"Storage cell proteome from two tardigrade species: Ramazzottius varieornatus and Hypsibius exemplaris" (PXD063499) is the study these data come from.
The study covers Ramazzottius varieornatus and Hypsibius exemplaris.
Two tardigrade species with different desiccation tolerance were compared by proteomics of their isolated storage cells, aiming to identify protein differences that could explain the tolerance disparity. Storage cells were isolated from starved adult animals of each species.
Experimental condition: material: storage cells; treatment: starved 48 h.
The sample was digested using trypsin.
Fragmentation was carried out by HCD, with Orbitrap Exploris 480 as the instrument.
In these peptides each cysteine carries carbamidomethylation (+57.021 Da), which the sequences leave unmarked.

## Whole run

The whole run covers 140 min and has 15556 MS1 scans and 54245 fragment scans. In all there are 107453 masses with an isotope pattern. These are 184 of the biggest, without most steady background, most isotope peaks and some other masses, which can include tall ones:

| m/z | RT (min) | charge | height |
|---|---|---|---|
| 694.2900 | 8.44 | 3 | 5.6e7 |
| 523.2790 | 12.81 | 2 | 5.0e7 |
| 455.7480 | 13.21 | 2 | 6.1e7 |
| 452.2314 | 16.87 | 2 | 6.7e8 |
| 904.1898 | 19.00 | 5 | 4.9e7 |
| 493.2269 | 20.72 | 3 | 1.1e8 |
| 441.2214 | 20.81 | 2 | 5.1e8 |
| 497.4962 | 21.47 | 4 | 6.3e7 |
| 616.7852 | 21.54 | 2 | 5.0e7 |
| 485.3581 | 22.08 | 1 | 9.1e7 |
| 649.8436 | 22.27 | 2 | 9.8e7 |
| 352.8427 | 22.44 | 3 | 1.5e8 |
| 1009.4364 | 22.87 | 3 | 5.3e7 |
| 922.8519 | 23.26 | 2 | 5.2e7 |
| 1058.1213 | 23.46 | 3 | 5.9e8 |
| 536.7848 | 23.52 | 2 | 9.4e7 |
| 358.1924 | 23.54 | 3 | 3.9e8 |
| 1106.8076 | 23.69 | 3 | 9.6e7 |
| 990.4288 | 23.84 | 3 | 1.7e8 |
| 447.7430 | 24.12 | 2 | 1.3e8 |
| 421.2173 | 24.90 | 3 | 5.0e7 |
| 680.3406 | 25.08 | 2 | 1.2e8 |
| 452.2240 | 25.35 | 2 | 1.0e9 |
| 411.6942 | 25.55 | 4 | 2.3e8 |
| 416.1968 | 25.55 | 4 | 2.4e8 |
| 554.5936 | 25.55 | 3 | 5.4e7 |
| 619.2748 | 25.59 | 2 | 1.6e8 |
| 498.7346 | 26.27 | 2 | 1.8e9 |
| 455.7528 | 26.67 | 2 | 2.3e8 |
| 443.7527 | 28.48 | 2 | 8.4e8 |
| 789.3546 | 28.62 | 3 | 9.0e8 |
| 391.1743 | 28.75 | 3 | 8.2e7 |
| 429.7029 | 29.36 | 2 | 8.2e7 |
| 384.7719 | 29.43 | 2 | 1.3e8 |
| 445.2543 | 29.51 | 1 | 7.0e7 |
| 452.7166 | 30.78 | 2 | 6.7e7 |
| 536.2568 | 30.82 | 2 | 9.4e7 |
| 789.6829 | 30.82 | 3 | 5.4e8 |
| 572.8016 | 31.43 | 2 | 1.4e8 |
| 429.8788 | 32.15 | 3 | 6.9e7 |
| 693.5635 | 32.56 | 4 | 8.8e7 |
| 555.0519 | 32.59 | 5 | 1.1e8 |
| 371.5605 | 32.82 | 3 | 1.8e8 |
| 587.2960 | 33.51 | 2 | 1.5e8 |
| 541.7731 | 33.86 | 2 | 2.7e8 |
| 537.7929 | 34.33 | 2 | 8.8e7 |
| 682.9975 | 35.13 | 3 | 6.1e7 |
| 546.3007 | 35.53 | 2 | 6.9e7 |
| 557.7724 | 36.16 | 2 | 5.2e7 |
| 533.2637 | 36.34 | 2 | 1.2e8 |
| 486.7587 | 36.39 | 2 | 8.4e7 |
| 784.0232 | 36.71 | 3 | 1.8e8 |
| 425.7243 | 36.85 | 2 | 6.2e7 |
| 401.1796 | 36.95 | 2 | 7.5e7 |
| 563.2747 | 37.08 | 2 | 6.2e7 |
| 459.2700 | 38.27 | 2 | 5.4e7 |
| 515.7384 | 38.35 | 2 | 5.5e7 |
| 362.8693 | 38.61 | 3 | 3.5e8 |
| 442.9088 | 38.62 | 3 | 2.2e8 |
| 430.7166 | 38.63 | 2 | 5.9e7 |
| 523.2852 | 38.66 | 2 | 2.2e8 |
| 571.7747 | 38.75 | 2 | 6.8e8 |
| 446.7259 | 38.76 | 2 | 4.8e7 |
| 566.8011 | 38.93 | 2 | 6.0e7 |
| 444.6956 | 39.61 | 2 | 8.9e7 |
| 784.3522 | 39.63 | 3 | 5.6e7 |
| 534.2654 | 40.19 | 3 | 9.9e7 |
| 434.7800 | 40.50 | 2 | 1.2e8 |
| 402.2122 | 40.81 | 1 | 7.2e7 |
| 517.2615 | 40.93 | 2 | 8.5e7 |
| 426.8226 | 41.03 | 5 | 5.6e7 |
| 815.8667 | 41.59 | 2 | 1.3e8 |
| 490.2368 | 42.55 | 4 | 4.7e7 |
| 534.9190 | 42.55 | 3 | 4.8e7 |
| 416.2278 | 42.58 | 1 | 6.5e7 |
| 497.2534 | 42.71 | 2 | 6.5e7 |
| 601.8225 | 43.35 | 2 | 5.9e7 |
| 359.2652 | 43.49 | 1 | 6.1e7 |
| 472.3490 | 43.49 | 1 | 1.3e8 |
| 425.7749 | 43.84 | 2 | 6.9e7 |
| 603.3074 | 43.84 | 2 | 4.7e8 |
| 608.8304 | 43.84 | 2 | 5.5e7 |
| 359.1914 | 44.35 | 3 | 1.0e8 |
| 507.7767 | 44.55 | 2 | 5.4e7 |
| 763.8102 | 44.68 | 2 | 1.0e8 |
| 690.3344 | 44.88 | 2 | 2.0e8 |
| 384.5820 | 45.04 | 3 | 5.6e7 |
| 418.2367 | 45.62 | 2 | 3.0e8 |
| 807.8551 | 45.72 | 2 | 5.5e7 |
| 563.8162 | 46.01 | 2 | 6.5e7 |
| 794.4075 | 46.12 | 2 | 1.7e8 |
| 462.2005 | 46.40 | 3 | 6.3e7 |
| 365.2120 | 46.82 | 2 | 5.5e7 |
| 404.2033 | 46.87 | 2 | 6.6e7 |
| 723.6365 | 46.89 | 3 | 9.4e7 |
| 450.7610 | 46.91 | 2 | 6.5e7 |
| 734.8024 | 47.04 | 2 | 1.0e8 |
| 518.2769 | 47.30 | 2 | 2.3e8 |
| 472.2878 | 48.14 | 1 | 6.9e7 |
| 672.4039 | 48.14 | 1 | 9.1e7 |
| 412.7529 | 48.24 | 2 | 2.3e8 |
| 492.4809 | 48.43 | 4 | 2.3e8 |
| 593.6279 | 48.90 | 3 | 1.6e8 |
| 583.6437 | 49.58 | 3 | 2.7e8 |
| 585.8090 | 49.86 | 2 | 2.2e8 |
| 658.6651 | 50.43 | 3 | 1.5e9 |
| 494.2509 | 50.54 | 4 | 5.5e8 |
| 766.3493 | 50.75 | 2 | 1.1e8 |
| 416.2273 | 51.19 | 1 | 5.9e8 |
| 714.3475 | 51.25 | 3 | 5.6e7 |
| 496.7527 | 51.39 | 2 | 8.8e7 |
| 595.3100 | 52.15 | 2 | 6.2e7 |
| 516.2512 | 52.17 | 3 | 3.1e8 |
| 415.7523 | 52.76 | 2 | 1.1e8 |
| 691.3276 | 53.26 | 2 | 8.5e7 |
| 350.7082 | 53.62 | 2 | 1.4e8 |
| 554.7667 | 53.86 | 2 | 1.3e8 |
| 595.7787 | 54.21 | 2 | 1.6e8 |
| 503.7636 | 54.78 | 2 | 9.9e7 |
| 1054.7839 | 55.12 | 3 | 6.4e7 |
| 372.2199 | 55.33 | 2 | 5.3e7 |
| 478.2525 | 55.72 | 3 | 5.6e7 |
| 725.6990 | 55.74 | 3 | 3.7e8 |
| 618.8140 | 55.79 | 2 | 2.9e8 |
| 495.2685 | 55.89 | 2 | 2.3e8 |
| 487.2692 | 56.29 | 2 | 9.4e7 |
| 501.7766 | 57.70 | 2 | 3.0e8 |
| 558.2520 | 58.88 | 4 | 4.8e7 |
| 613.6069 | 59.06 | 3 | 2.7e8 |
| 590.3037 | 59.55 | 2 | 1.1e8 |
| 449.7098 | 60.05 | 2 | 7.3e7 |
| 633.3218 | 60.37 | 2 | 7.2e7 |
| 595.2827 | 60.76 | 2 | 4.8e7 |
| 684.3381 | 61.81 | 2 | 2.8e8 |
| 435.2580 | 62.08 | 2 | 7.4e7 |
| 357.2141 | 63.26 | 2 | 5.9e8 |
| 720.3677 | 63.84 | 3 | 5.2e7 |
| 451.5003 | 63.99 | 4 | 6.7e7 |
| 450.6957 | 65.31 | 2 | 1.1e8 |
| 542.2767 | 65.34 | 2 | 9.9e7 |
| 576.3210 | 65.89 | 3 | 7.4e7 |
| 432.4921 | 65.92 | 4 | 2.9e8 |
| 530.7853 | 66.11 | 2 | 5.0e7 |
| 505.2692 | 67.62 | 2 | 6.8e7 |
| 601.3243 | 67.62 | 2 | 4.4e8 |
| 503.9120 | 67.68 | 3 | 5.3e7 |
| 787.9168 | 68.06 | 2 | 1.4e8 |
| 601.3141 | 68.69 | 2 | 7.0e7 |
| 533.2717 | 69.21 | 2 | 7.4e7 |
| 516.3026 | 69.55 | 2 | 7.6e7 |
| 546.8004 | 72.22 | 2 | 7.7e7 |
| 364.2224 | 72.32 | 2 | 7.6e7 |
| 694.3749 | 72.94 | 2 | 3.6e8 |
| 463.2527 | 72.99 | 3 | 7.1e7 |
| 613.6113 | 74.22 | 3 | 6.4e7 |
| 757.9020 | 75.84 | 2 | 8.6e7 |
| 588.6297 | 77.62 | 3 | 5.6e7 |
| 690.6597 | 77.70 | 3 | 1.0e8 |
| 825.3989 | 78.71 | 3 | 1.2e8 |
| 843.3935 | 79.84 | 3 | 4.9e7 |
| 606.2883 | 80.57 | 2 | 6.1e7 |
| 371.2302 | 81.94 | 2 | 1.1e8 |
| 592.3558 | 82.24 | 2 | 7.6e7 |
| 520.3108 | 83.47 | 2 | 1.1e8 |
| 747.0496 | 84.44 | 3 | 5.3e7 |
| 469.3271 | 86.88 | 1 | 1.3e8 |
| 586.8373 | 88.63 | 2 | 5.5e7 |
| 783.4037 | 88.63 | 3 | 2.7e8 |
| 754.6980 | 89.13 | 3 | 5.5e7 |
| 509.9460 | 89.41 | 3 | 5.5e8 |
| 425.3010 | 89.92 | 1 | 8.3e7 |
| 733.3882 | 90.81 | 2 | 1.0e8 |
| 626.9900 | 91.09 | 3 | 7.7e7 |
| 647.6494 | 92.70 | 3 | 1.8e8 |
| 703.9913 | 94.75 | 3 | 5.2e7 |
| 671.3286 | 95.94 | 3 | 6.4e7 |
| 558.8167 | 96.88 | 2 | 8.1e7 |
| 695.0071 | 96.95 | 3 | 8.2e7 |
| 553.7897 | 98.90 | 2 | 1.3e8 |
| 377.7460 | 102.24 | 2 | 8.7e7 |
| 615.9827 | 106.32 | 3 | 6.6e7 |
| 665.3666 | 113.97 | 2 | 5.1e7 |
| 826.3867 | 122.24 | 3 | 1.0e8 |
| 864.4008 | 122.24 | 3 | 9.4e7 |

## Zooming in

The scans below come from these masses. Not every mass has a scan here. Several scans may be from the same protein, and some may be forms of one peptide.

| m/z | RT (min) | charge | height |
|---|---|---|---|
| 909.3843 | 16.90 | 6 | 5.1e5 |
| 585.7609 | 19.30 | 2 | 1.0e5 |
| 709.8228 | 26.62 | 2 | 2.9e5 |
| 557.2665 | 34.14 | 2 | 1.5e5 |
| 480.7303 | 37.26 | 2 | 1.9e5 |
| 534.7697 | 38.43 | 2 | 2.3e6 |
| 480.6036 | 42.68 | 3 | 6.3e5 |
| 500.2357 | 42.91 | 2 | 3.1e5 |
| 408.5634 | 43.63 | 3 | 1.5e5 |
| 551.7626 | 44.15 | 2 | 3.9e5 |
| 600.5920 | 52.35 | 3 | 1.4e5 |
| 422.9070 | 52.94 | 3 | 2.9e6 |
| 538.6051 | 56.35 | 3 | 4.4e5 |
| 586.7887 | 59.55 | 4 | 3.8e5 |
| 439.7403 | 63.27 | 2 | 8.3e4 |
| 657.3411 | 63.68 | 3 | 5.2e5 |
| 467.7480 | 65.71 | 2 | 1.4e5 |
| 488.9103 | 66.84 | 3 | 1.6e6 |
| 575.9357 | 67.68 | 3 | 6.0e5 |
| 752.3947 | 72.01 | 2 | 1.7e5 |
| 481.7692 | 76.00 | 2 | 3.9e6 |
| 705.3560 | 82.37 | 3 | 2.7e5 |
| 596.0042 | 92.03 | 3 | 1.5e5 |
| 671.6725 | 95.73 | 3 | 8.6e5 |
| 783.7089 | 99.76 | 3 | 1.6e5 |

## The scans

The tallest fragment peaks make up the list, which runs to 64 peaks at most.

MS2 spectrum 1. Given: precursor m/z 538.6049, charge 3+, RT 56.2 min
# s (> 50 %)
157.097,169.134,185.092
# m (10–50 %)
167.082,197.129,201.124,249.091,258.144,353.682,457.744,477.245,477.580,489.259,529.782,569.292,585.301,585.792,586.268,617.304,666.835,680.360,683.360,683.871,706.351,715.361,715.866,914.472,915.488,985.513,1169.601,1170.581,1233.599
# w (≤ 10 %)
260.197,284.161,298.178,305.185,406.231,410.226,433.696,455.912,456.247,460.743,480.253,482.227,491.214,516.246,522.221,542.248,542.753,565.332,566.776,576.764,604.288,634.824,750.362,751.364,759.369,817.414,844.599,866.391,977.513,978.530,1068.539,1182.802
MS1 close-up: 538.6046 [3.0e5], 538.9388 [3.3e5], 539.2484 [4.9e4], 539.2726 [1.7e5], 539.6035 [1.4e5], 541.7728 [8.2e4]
Fragment assignments: 260.197 = y2+ +IK; 565.332 = y5+ +FAS; 680.360 = y6+ +D; 817.414 = y7+ +H; 914.472 = y8+ +P; 457.744 = y8++; 985.513 = y9+ +A; 566.776 = y10++ +M(ox); 1233.599 = y11+ +T; 617.304 = y11++; 666.835 = y12++ +V; 715.361 = y13++ +P; 477.245 = y13+++; 185.092 = b2+ +PS; 201.124 = y4-NH3++; 1169.601 = y11-CH4SO+; 585.301 = y11-CH4SO++; 683.360 = y13-CH4SO++; 706.351 = y13-H2O++; 750.362 = y14-NH3++; 167.082 = b2-H2O+; 157.097 = a2+; 169.134 = internal-PV-CO; 197.129 = internal-PV; 249.091 = internal-TM(ox); 284.161 = internal-SPV; 298.178 = internal-PVT; 516.246 = internal-PVTM(ox)A; 477.580 = y13+++ 13C; 715.866 = y13++ 13C
Hits:
- PSPVTM(ox)APHDFASIK 99%

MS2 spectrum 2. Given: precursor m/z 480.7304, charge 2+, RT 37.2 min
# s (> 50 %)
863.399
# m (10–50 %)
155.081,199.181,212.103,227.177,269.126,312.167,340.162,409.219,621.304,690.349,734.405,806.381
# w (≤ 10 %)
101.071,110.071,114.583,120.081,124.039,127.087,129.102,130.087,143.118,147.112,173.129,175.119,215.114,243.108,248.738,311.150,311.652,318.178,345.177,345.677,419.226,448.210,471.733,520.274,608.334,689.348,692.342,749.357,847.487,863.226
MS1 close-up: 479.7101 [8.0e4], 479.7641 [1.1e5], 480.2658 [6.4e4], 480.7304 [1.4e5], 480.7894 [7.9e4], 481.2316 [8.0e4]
Fragment assignments: 175.119 = y1+ +R; 409.219 = y3+ +FS; 621.304 = y5+ +PD; 311.150 = y5++; 692.342 = y6+ +A; 749.357 = y7+ +G; 806.381 = y8+ +G; 863.399 = y9+ +G; 155.081 = b2+ +PG; 212.103 = b3+ +G; 269.126 = b4+ +G; 340.162 = b5+ +A; 127.087 = a2+; 312.167 = a5+; 471.733 = parent-H2O++; 243.108 = internal-GGGA; 120.081 = Imm-F
Hits:
- PGGGAPDFSR 99%

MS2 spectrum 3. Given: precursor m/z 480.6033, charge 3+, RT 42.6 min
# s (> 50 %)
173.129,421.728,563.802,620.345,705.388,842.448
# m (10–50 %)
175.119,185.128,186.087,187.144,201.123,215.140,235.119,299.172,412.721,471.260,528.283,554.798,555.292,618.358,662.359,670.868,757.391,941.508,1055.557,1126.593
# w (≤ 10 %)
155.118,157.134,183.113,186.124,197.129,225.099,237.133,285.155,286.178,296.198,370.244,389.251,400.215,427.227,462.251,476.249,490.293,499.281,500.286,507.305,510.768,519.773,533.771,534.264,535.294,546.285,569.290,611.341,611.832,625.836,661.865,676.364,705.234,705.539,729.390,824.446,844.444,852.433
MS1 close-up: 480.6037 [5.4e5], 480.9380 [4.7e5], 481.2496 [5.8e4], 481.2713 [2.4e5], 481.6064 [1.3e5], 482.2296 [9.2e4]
Fragment assignments: 175.119 = y1+ +R; 389.251 = y3+ +TL; 490.293 = y4+ +T; 618.358 = y5+ +Q; 705.388 = y6+ +S; 842.448 = y7+ +H; 421.728 = y7++; 941.508 = y8+ +V; 471.260 = y8++; 1055.557 = y9+ +N; 528.283 = y9++; 1126.593 = y10+ +A; 563.802 = y10++; 620.345 = y11++ +I; 670.868 = y12++ +T; 201.123 = b2+ +VT; 186.124 = y3-H2O++; 412.721 = y7-H2O++; 519.773 = y9-NH3++; 554.798 = y10-H2O++; 555.292 = y10-NH3++; 611.341 = y11-H2O++; 611.832 = y11-NH3++; 661.865 = y12-H2O++; 662.359 = y12-NH3++; 183.113 = b2-H2O+; 296.198 = b3-H2O+; 173.129 = a2+; 157.134 = internal-IA-CO; 185.128 = internal-IA; 186.087 = internal-AN; 187.144 = internal-TI-CO; 197.129 = internal-TI-H2O; 215.140 = internal-TI; 225.099 = internal-HS; 237.133 = internal-VH; 285.155 = internal-ANV; 286.178 = internal-TIA; 299.172 = internal-IAN
Hits:
- VTIANVHSQTTLR 99%

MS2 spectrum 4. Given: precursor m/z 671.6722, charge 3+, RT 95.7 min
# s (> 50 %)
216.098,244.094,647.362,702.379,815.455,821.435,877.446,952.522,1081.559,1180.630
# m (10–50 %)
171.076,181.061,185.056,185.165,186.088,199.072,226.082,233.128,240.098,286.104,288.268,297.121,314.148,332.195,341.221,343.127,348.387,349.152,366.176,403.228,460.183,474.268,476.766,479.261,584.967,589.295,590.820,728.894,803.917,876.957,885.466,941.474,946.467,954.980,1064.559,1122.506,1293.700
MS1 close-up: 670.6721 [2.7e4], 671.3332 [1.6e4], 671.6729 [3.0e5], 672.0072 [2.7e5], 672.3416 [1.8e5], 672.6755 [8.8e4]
Fragment assignments: 332.195 = y3+ +GQK; 403.228 = y4+ +A; 474.268 = y5+ +A; 589.295 = y6+ +D; 702.379 = y7+ +L; 815.455 = y8+ +I; 952.522 = y9+ +H; 476.766 = y9++; 1081.559 = y10+ +E; 1180.630 = y11+ +V; 590.820 = y11++; 1293.700 = y12+ +L; 647.362 = y12++; 728.894 = y13++ +Y; 821.435 = y15++ +GQ; 885.466 = y16++ +Q; 244.094 = b2+ +NE; 876.957 = y16-NH3++; 941.474 = y17-NH3++; 226.082 = b2-H2O+; 216.098 = a2+; 186.088 = internal-QG; 314.148 = internal-QGQ; 349.152 = internal-GQY; 366.176 = internal-VEH; 479.261 = internal-LVEH
Hits:
- NEQGQYLVEHILDAAGQK 99%

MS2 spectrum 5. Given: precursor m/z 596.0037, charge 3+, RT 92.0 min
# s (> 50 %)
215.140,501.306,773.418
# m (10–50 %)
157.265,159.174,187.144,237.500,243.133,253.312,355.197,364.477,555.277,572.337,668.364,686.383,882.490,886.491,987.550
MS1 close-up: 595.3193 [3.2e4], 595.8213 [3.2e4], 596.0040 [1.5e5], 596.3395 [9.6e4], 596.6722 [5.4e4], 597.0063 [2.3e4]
Fragment assignments: 501.306 = y5+; 572.337 = y6+ +A; 773.418 = y8+ +SN; 886.491 = y9+ +L; 987.550 = y10+ +T; 243.133 = b2+ +LE; 686.383 = b7+; 555.277 = b6-H2O+; 668.364 = b7-H2O+; 882.490 = b9-H2O+; 215.140 = a2+; 355.197 = internal-PSAV
Hits:
- LEAASTLLTLSNAPSAVK 90%

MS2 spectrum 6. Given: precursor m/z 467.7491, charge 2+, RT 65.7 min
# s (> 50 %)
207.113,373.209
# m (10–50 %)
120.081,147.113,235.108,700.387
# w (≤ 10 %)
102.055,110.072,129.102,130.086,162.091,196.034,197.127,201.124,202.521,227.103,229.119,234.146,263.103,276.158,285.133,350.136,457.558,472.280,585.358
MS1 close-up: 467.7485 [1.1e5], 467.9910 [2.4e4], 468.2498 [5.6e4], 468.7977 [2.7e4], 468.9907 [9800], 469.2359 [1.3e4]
Fragment assignments: 147.113 = y1+ +K; 276.158 = y2+ +E; 373.209 = y3+ +P; 472.280 = y4+ +V; 585.358 = y5+ +L; 700.387 = y6+ +D; 235.108 = b2+ +SF; 350.136 = b3+ +D; 129.102 = y1-H2O+; 130.086 = y1-NH3+; 207.113 = a2+; 197.127 = internal-VP; 201.124 = internal-DL-CO; 227.103 = internal-PE; 229.119 = internal-DL; 263.103 = internal-FD; 102.055 = Imm-E; 120.081 = Imm-F
Hits:
- SFDLVPEK 99%

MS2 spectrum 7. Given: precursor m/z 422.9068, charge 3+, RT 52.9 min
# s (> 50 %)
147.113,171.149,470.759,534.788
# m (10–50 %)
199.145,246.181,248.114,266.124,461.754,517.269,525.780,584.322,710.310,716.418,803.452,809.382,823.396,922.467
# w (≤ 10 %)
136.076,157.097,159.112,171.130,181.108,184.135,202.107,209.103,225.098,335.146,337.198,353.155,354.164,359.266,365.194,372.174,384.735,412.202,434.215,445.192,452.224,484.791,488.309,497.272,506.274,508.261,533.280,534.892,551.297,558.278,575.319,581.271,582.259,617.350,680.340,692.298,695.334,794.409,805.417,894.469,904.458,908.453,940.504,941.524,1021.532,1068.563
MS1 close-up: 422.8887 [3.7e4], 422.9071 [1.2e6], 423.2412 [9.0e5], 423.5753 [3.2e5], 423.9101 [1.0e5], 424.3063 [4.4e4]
Fragment assignments: 147.113 = y1+ +K; 246.181 = y2+ +V; 359.266 = y3+ +L; 488.309 = y4+ +E; 617.350 = y5+ +E; 716.418 = y6+ +V; 803.452 = y7+ +S; 940.504 = y8+ +H; 470.759 = y8++; 506.274 = y9++ +A; 1068.563 = y10+ +G; 534.788 = y10++; 584.322 = y11++ +V; 199.145 = b2+ +VV; 551.297 = b6+; 908.453 = b9+ +VEE; 1021.532 = b10+ +L; 461.754 = y8-H2O++; 497.272 = y9-H2O++; 525.780 = y10-H2O++; 575.319 = y11-H2O++; 533.280 = b6-H2O+; 171.149 = a2+; 157.097 = internal-VG; 181.108 = internal-AH-CO; 209.103 = internal-AH; 225.098 = internal-HS; 266.124 = internal-GAH; 353.155 = internal-GAHS; 354.164 = internal-EEL-H2O; 365.194 = internal-VGAH; 372.174 = internal-EEL; 445.192 = internal-SVEE
Hits:
- VVGAHSVEELVK 99%

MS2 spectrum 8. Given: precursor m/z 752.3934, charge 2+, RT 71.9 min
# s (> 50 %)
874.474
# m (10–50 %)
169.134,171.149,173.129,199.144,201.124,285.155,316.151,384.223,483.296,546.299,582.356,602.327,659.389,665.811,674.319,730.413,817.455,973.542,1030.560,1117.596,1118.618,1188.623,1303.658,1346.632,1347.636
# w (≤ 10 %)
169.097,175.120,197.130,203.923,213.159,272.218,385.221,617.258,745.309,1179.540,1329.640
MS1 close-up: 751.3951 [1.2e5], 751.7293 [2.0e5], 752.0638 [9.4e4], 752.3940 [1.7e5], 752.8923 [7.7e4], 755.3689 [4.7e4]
Fragment assignments: 175.120 = y1+ +R; 546.299 = y5+; 659.389 = y6+ +I; 730.413 = y7+ +A; 817.455 = y8+ +S; 874.474 = y9+ +G; 973.542 = y10+ +V; 1030.560 = y11+ +G; 1117.596 = y12+ +S; 1188.623 = y13+ +A; 1303.658 = y14+ +D; 201.124 = b2+ +SL; 316.151 = b3+ +D; 173.129 = a2+
Hits:
- SLDASGVGSAITGNVR 99%

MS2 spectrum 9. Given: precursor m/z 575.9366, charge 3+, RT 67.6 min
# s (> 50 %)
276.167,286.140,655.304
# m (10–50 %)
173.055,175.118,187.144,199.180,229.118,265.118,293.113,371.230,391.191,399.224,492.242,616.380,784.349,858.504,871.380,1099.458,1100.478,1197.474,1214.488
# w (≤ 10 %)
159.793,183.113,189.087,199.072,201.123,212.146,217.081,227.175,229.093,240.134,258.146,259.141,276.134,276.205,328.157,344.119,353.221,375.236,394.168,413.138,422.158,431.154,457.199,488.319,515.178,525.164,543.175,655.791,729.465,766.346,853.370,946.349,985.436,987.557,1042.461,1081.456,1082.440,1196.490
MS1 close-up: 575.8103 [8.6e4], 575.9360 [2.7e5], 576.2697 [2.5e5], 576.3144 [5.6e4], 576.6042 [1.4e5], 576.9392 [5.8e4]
Fragment assignments: 175.118 = y1+ +R; 276.167 = y2+ +T; 391.191 = y3+ +D; 492.242 = y4+ +T; 655.304 = y5+ +Y; 328.157 = y5++; 784.349 = y6+ +E; 871.380 = y7+ +S; 985.436 = y8+ +N; 1099.458 = y10+ +GG; 1214.488 = y11+ +D; 173.055 = b2+ +GD; 286.140 = b3+ +I; 399.224 = b4+ +I; 259.141 = y2-NH3+; 766.346 = y6-H2O+; 853.370 = y7-H2O+; 1081.456 = y10-H2O+; 1082.440 = y10-NH3+; 1196.490 = y11-H2O+; 1197.474 = y11-NH3+; 258.146 = a3+; 371.230 = a4+; 189.087 = internal-SE-CO; 199.072 = internal-SE-H2O; 199.180 = internal-II-CO; 201.123 = internal-DI-CO; 217.081 = internal-SE; 227.175 = internal-II; 229.093 = internal-GGN; 229.118 = internal-DI; 265.118 = internal-YT; 293.113 = internal-EY; 344.119 = internal-DGGN
Hits:
- GDIIIDGGNSEYTDTR 99%

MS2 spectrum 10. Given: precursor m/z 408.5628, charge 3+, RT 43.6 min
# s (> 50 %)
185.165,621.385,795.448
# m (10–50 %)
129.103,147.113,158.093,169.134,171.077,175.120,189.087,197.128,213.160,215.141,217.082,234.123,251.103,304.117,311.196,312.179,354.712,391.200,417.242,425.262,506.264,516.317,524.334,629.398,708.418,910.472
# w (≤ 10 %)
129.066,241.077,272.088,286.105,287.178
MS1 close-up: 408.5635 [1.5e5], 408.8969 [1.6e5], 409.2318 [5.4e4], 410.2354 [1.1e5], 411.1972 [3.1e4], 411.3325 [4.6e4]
Fragment assignments: 175.120 = y1+ +R; 312.179 = y2+ +H; 425.262 = y3+ +L; 524.334 = y4+ +V; 621.385 = y5+ +P; 311.196 = y5++; 708.418 = y6+ +S; 354.712 = y6++; 795.448 = y7+ +S; 910.472 = y8+ +D; 506.264 = y9++ +T; 213.160 = b2+ +VL; 158.093 = y1-NH3+; 185.165 = a2+; 169.134 = internal-PV-CO; 189.087 = internal-TD-CO; 197.128 = internal-PV; 215.141 = internal-LT; 217.082 = internal-TD; 286.105 = internal-TDS-H2O; 304.117 = internal-TDS
Hits:
- VLTDSSPVLHR 99%

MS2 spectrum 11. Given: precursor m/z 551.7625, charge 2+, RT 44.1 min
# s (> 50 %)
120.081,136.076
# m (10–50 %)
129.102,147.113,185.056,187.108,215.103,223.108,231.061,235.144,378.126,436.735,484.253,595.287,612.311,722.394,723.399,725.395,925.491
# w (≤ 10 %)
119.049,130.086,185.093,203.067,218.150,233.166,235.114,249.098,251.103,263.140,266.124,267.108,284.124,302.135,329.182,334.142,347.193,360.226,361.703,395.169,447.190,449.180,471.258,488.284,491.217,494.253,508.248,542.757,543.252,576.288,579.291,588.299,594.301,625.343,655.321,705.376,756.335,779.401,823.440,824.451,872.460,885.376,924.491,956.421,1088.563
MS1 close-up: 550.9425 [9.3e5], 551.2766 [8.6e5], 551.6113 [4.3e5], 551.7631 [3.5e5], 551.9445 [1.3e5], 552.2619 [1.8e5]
Fragment assignments: 147.113 = y1+ +K; 218.150 = y2+ +A; 347.193 = y3+ +E; 484.253 = y4+ +H; 612.311 = y5+ +Q; 725.395 = y6+ +L; 872.460 = y7+ +F; 436.735 = y7++; 494.253 = y8++ +D; 231.061 = b2+ +DD; 378.126 = b3+ +F; 491.217 = b4+ +L; 756.335 = b6+ +QH; 885.376 = b7+ +E; 956.421 = b8+ +A; 129.102 = y1-H2O+; 130.086 = y1-NH3+; 329.182 = y3-H2O+; 594.301 = y5-H2O+; 595.287 = y5-NH3+; 203.067 = a2+; 542.757 = parent-H2O++; 543.252 = parent-NH3++; 249.098 = internal-HE-H2O; 266.124 = internal-QH; 267.108 = internal-HE; 395.169 = internal-QHE; 508.248 = internal-LQHE; 120.081 = Imm-F
Hits:
- DDFLQHEAK 99%

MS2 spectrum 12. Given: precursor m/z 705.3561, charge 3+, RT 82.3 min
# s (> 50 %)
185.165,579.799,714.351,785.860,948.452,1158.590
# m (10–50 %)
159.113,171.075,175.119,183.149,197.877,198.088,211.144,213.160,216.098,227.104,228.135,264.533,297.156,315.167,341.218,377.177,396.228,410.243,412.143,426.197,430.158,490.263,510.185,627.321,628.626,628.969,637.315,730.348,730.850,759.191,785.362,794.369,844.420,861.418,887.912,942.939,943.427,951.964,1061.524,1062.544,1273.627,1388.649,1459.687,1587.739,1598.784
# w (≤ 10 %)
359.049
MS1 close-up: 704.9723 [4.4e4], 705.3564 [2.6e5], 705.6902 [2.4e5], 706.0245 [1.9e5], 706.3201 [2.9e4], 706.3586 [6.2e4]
Fragment assignments: 175.119 = y1+ +R; 377.177 = y3+ +SD; 490.263 = y4+ +L; 627.321 = y5+ +H; 714.351 = y6+ +S; 861.418 = y7+ +F; 948.452 = y8+ +S; 1061.524 = y9+ +L; 1158.590 = y10+ +P; 579.799 = y10++; 1273.627 = y11+ +D; 637.315 = y11++; 1388.649 = y12+ +D; 1459.687 = y13+ +A; 730.348 = y13++; 1587.739 = y14+ +Q; 794.369 = y14++; 213.160 = b2+ +LV; 341.218 = b3+ +Q; 785.362 = y14-H2O++; 785.860 = y14-NH3++; 942.939 = y17-NH3++; 410.243 = b4-H2O+; 185.165 = a2+; 183.149 = internal-PL-CO; 198.088 = internal-QS-H2O; 211.144 = internal-PL; 216.098 = internal-QS; 228.135 = internal-VQ; 297.156 = internal-VQS-H2O; 315.167 = internal-VQS; 430.158 = internal-QADD; 730.850 = y13++ 13C
Hits:
- LVQSVQADDPLSFSHLSDR 99%

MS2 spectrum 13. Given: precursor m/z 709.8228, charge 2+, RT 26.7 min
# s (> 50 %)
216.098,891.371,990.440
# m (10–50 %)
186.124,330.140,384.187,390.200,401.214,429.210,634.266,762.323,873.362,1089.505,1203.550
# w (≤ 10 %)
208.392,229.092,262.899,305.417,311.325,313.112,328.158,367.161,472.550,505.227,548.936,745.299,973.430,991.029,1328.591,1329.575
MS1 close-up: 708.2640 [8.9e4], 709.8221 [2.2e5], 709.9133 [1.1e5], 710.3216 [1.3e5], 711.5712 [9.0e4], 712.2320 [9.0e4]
Fragment assignments: 390.200 = y3+ +NEK; 505.227 = y4+ +D; 634.266 = y5+ +E; 762.323 = y6+ +Q; 891.371 = y7+ +E; 990.440 = y8+ +V; 1089.505 = y9+ +V; 1203.550 = y10+ +N; 216.098 = b2+ +TN; 330.140 = b3+ +N; 429.210 = b4+ +V; 745.299 = y6-NH3+; 873.362 = y7-H2O+; 313.112 = b3-NH3+; 401.214 = a4+; 229.092 = internal-NN
Hits:
- TNNVVEQEDNEK 99%

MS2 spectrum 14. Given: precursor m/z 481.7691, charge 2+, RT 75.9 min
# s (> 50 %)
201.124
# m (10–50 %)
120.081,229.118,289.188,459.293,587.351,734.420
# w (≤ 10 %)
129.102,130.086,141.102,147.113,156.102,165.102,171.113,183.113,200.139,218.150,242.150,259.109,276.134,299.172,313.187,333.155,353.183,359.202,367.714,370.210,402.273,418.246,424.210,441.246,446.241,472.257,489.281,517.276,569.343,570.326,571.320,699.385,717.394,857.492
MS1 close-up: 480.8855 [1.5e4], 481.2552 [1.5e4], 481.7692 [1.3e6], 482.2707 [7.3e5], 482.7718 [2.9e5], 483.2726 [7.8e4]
Fragment assignments: 147.113 = y1+ +K; 218.150 = y2+ +A; 289.188 = y3+ +A; 402.273 = y4+ +I; 459.293 = y5+ +G; 587.351 = y6+ +Q; 734.420 = y7+ +F; 367.714 = y7++; 229.118 = b2+ +DI; 129.102 = y1-H2O+; 130.086 = y1-NH3+; 200.139 = y2-H2O+; 570.326 = y6-NH3+; 717.394 = y7-NH3+; 359.202 = y7-NH3++; 201.124 = a2+; 171.113 = internal-GI; 242.150 = internal-GIA; 276.134 = internal-FQ; 299.172 = internal-QGI; 313.187 = internal-GIAA; 333.155 = internal-FQG; 370.210 = internal-QGIA; 446.241 = internal-IFQG; 120.081 = Imm-F
Hits:
- DIFQGIAAK 99%

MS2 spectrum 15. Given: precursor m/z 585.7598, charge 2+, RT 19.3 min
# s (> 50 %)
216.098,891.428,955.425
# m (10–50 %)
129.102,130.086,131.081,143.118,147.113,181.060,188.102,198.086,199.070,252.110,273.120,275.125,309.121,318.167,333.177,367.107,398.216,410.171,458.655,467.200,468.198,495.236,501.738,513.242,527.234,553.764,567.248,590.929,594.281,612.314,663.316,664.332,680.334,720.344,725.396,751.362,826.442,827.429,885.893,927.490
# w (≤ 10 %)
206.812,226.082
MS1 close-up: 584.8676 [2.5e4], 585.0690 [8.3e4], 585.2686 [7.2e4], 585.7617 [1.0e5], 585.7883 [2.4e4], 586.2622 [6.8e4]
Fragment assignments: 147.113 = y1+ +K; 333.177 = y3+ +GE; 567.248 = y5+ +SM(ox); 680.334 = y6+ +L; 751.362 = y7+ +A; 955.425 = y9+ +GM(ox); 216.098 = b2+ +SQ; 273.120 = b3+ +G; 129.102 = y1-H2O+; 130.086 = y1-NH3+; 275.125 = y5-H2O++; 891.428 = y9-CH4SO+; 198.086 = b2-H2O+; 199.070 = b2-NH3+; 188.102 = a2+; 553.764 = parent-CH4SO++
Hits:
- SQGM(ox)ALSM(ox)GEK 99%

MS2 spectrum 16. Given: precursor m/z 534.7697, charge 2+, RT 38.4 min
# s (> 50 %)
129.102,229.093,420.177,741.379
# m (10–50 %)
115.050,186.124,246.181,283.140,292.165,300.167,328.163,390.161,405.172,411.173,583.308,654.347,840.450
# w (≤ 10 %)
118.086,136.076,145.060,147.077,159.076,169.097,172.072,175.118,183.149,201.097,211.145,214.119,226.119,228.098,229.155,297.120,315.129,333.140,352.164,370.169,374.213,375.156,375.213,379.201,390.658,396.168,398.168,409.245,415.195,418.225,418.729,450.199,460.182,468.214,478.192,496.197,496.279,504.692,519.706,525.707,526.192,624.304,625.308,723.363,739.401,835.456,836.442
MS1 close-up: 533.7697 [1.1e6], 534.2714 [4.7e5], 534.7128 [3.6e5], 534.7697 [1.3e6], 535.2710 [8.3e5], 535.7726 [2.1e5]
Fragment assignments: 118.086 = y1+ +V; 246.181 = y2+ +K; 409.245 = y3+ +Y; 496.279 = y4+ +S; 583.308 = y5+ +S; 654.347 = y6+ +A; 741.379 = y7+ +S; 840.450 = y8+ +V; 115.050 = b2+ +GG; 229.093 = b3+ +N; 328.163 = b4+ +V; 415.195 = b5+ +S; 229.155 = y2-NH3+; 723.363 = y7-H2O+; 398.168 = b5-NH3+; 201.097 = a3+; 300.167 = a4+; 159.076 = internal-SA; 172.072 = internal-GN; 186.124 = internal-NV-CO; 214.119 = internal-NV; 292.165 = internal-YK; 333.140 = internal-SASS; 379.201 = internal-SYK; 136.076 = Imm-Y
Hits:
- GGNVSASSYKV 99%

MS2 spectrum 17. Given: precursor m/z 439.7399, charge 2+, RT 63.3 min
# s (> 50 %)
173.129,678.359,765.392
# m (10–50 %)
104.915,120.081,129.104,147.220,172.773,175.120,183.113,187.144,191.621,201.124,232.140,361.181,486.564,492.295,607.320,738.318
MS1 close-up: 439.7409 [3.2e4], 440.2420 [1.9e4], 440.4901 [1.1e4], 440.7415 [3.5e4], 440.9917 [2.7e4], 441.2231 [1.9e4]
Fragment assignments: 175.120 = y1+ +R; 232.140 = y2+ +G; 492.295 = y4+ +FI; 607.320 = y5+ +D; 678.359 = y6+ +A; 765.392 = y7+ +S; 201.124 = b2+ +LS; 183.113 = b2-H2O+; 173.129 = a2+; 120.081 = Imm-F
Hits:
- LSADFIGR 99%

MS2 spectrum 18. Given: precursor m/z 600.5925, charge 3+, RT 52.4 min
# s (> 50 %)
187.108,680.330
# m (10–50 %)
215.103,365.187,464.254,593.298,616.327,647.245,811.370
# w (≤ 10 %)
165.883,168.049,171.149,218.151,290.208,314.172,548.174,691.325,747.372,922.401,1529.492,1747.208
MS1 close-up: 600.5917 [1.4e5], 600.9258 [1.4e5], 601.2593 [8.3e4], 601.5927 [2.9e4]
Fragment assignments: 218.151 = y2+ +AK; 365.187 = y3+ +M(ox); 464.254 = y4+ +V; 593.298 = y5+ +E; 680.330 = y6+ +S; 811.370 = y7+ +M; 215.103 = b2+ +DV; 314.172 = b3+ +V; 616.327 = y6-CH4SO+; 747.372 = y7-CH4SO+; 922.401 = y8-NH3+; 187.108 = a2+
Hits:
- DVVGM(ox)NNDQMSEVM(ox)AK 98%

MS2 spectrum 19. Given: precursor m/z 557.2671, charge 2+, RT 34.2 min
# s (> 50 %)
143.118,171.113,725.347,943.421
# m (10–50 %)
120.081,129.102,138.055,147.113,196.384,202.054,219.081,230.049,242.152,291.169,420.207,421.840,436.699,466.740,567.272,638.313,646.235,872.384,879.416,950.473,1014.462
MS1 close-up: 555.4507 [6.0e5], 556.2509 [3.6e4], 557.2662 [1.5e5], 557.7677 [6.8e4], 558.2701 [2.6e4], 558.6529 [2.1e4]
Fragment assignments: 147.113 = y1+ +K; 291.169 = y3+ +GS; 420.207 = y4+ +E; 567.272 = y5+ +F; 638.313 = y6+ +A; 725.347 = y7+ +S; 872.384 = y8+ +M(ox); 436.699 = y8++; 943.421 = y9+ +A; 1014.462 = y10+ +A; 171.113 = b2+ +VA; 242.152 = b3+ +A; 129.102 = y1-H2O+; 879.416 = y9-CH4SO+; 143.118 = a2+; 219.081 = internal-AM(ox); 120.081 = Imm-F
Hits:
- VAAM(ox)SAFEGSK 99%

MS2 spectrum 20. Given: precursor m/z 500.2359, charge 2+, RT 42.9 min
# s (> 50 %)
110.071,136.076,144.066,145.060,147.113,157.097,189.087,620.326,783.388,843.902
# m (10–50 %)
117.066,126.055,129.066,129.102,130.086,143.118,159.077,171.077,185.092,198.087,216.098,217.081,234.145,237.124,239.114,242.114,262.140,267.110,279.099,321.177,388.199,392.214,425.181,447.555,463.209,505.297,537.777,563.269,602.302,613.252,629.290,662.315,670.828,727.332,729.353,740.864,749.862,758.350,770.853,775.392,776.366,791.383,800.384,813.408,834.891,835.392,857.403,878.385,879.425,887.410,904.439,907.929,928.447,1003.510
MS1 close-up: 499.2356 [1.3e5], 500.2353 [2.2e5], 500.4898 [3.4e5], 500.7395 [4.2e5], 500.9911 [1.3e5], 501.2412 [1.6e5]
Fragment assignments: 147.113 = y1+ +K; 234.145 = y2+ +S; 321.177 = y3+ +S; 392.214 = y4+ +A; 505.297 = y5+ +L; 620.326 = y6+ +D; 783.388 = y7+ +Y; 217.081 = b2+ +DT; 129.102 = y1-H2O+; 130.086 = y1-NH3+; 189.087 = a2+; 136.076 = Imm-Y
Hits:
- DTYDLASSK 99%

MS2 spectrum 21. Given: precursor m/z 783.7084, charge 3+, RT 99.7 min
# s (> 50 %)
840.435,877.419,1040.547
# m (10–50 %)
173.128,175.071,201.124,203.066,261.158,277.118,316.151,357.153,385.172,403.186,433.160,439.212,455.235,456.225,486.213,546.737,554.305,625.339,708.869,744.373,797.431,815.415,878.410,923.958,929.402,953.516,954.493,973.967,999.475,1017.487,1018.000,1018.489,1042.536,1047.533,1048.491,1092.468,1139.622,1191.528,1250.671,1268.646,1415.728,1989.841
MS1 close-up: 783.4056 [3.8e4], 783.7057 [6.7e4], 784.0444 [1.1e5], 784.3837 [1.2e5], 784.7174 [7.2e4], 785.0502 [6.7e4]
Fragment assignments: 261.158 = y3+ +GGK; 455.235 = y5+ +GH; 554.305 = y6+ +V; 625.339 = y7+ +A; 840.435 = y9+ +SQ; 953.516 = y10+ +L; 1040.547 = y11+ +S; 1139.622 = y12+ +V; 1268.646 = y13+ +E; 1415.728 = y14+ +F; 815.415 = y16++ +DV; 973.967 = y19++ +TSE; 1017.487 = y20++ +S; 203.066 = b2+ +SD; 316.151 = b3+ +L; 403.186 = b4+ +S; 1250.671 = y13-H2O+; 385.172 = b4-H2O+; 486.213 = b5-H2O+; 175.071 = a2+; 173.128 = internal-LS-CO; 201.124 = internal-LS; 277.118 = internal-FE
Hits:
- SDLSTSEDVFEVSLSQAVGHGGK 99%

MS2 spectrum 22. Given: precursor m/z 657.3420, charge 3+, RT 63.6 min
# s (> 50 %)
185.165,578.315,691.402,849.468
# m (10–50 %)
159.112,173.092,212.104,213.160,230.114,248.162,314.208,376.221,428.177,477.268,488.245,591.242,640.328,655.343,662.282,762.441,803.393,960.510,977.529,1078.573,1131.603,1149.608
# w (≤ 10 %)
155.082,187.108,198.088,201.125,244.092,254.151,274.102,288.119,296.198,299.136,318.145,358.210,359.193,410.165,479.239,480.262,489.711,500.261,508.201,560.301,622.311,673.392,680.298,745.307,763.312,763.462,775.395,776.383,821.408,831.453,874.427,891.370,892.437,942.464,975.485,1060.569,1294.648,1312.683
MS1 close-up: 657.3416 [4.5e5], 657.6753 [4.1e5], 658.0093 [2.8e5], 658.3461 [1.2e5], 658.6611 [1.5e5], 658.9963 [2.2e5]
Fragment assignments: 248.162 = y2+ +TK; 376.221 = y3+ +Q; 477.268 = y4+ +T; 578.315 = y5+ +T; 691.402 = y6+ +L; 762.441 = y7+ +A; 849.468 = y8+ +S; 977.529 = y9+ +Q; 1078.573 = y10+ +T; 1149.608 = y11+ +A; 1312.683 = y12+ +Y; 213.160 = b2+ +LV; 314.208 = b3+ +T; 821.408 = b8+; 892.437 = b9+ +A; 358.210 = y3-H2O+; 359.193 = y3-NH3+; 560.301 = y5-H2O+; 673.392 = y6-H2O+; 831.453 = y8-H2O+; 960.510 = y9-NH3+; 480.262 = y9-H2O++; 1060.569 = y10-H2O+; 1131.603 = y11-H2O+; 1294.648 = y12-H2O+; 296.198 = b3-H2O+; 640.328 = b7-H2O+; 803.393 = b8-H2O+; 874.427 = b9-H2O+; 975.485 = b10-H2O+; 185.165 = a2+; 155.082 = internal-TA-H2O; 173.092 = internal-TA; 201.125 = internal-VT; 212.104 = internal-TQ-H2O; 230.114 = internal-TQ; 244.092 = internal-ADG; 274.102 = internal-DGT; 288.119 = internal-TAD
Hits:
- LVTADGTYATQSALTTQTK 99%

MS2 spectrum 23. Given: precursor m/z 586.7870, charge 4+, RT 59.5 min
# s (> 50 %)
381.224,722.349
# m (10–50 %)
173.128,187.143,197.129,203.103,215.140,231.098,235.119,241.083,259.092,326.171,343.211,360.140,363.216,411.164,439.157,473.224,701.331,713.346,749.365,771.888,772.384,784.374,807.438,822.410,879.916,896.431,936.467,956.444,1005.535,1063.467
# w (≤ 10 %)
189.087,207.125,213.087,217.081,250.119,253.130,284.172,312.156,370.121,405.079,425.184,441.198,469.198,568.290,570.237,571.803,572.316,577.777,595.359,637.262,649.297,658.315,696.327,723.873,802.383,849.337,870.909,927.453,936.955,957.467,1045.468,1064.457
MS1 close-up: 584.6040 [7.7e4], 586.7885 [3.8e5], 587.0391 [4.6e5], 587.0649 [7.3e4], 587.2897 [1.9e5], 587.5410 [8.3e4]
Fragment assignments: 284.172 = y2+ +HK; 381.224 = y3+ +P; 595.359 = y5+ +TI; 807.438 = y7+ +PD; 1005.535 = y9+ +PT; 571.803 = y10++ +H; 722.349 = y13++ +GED; 771.888 = y14++ +V; 822.410 = y15++ +T; 879.916 = y16++ +D; 936.467 = y17++ +L; 215.140 = b2+ +LT; 473.224 = b4+ +EE; 701.331 = b6+ +LD; 802.383 = b7+ +T; 363.216 = y3-H2O+; 713.346 = y13-H2O++; 870.909 = y16-H2O++; 927.453 = y17-H2O++; 197.129 = b2-H2O+; 326.171 = b3-H2O+; 568.290 = b5-H2O+; 784.374 = b7-H2O+; 187.143 = a2+; 189.087 = internal-DT-CO; 203.103 = internal-TE-CO; 207.125 = internal-HP-CO; 213.087 = internal-PD; 217.081 = internal-DT; 231.098 = internal-TE; 235.119 = internal-HP; 241.083 = internal-EE-H2O; 259.092 = internal-EE; 360.140 = internal-TEE; 439.157 = internal-GEDH; 772.384 = y14++ 13C
Hits:
- LTEELDTVGEDHPTPDTIPHK 99%

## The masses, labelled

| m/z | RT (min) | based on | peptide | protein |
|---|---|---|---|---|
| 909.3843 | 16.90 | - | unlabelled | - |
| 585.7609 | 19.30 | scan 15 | SQGM(ox)ALSM(ox)GEK | Coatomer subunit beta (A0A1D1VH20) |
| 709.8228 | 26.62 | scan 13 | TNNVVEQEDNEK | Coatomer subunit beta (A0A1D1VH20) |
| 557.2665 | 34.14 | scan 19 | VAAM(ox)SAFEGSK | Uncharacterized protein (A0A1D1UE82) |
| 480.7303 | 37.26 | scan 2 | PGGGAPDFSR | Uncharacterized protein (A0A1D1UE82) |
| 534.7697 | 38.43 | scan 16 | GGNVSASSYKV | 6-phosphogluconate dehydrogenase, decarboxylating (A0A1D1VLI9) |
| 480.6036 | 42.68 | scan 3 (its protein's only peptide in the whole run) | VTIANVHSQTTLR | SUEL-type lectin domain-containing protein (A0A1D1UXS5) (rests on one peptide) |
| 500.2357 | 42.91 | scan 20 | DTYDLASSK | Coatomer subunit beta (A0A1D1VH20) |
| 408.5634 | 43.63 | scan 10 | VLTDSSPVLHR | Coatomer subunit beta (A0A1D1VH20) |
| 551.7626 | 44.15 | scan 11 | DDFLQHEAK | 6-phosphogluconate dehydrogenase, decarboxylating (A0A1D1VLI9) |
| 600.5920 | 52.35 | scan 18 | DVVGM(ox)NNDQMSEVM(ox)AK | 6-phosphogluconate dehydrogenase, decarboxylating (A0A1D1VLI9) |
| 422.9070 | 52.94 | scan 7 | VVGAHSVEELVK | 6-phosphogluconate dehydrogenase, decarboxylating (A0A1D1VLI9) |
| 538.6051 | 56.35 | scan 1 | PSPVTM(ox)APHDFASIK | Coatomer subunit beta (A0A1D1VH20) |
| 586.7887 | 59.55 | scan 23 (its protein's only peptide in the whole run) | LTEELDTVGEDHPTPDTIPHK | Alpha-endosulfine (A0A1D1V9I9) (rests on one peptide) |
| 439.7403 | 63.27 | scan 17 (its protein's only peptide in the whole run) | LSADFIGR | Apoptosis inhibitor 5 (A0A1D1UEQ2) (rests on one peptide) |
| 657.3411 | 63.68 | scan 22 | LVTADGTYATQSALTTQTK | Coatomer subunit beta (A0A1D1VH20) |
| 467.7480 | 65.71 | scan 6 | SFDLVPEK | Uncharacterized protein (A0A1D1UWB2) |
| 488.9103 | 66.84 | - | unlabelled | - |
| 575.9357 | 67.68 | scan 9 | GDIIIDGGNSEYTDTR | 6-phosphogluconate dehydrogenase, decarboxylating (A0A1D1VLI9) |
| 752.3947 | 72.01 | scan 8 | SLDASGVGSAITGNVR | Coatomer subunit beta (A0A1D1VH20) |
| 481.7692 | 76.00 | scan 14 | DIFQGIAAK | 6-phosphogluconate dehydrogenase, decarboxylating (A0A1D1VLI9) |
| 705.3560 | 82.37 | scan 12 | LVQSVQADDPLSFSHLSDR | Coatomer subunit beta (A0A1D1VH20) |
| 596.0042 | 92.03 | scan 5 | LEAASTLLTLSNAPSAVK | Coatomer subunit beta (A0A1D1VH20) |
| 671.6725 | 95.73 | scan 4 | NEQGQYLVEHILDAAGQK | 6-phosphogluconate dehydrogenase, decarboxylating (A0A1D1VLI9) |
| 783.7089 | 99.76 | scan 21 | SDLSTSEDVFEVSLSQAVGHGGK | Coatomer subunit beta (A0A1D1VH20) |

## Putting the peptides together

- Scans 1, 5, 8, 10, 12, 13, 15, 20, 21 and 22: 10 peptides of Coatomer subunit beta (RvY_09372-1, A0A1D1VH20). These scans cover residues 262-279, 368-379, 516-534, 623-633, 664-705, 707-715, 775-789, 917-932 and 937-947 of its 969 residues.
- Scans 2 and 19: 2 peptides of Uncharacterized protein (RvY_00726-1, A0A1D1UE82). These scans cover residues 39-48 and 101-111 of its 140 residues.
- Scans 4, 7, 9, 11, 14, 16 and 18: 7 peptides of 6-phosphogluconate dehydrogenase, decarboxylating (RvY_11443-1, A0A1D1VLI9). These scans cover residues 42-50, 54-65, 97-112, 157-165, 208-223, 245-262 and 473-483 of its 483 residues.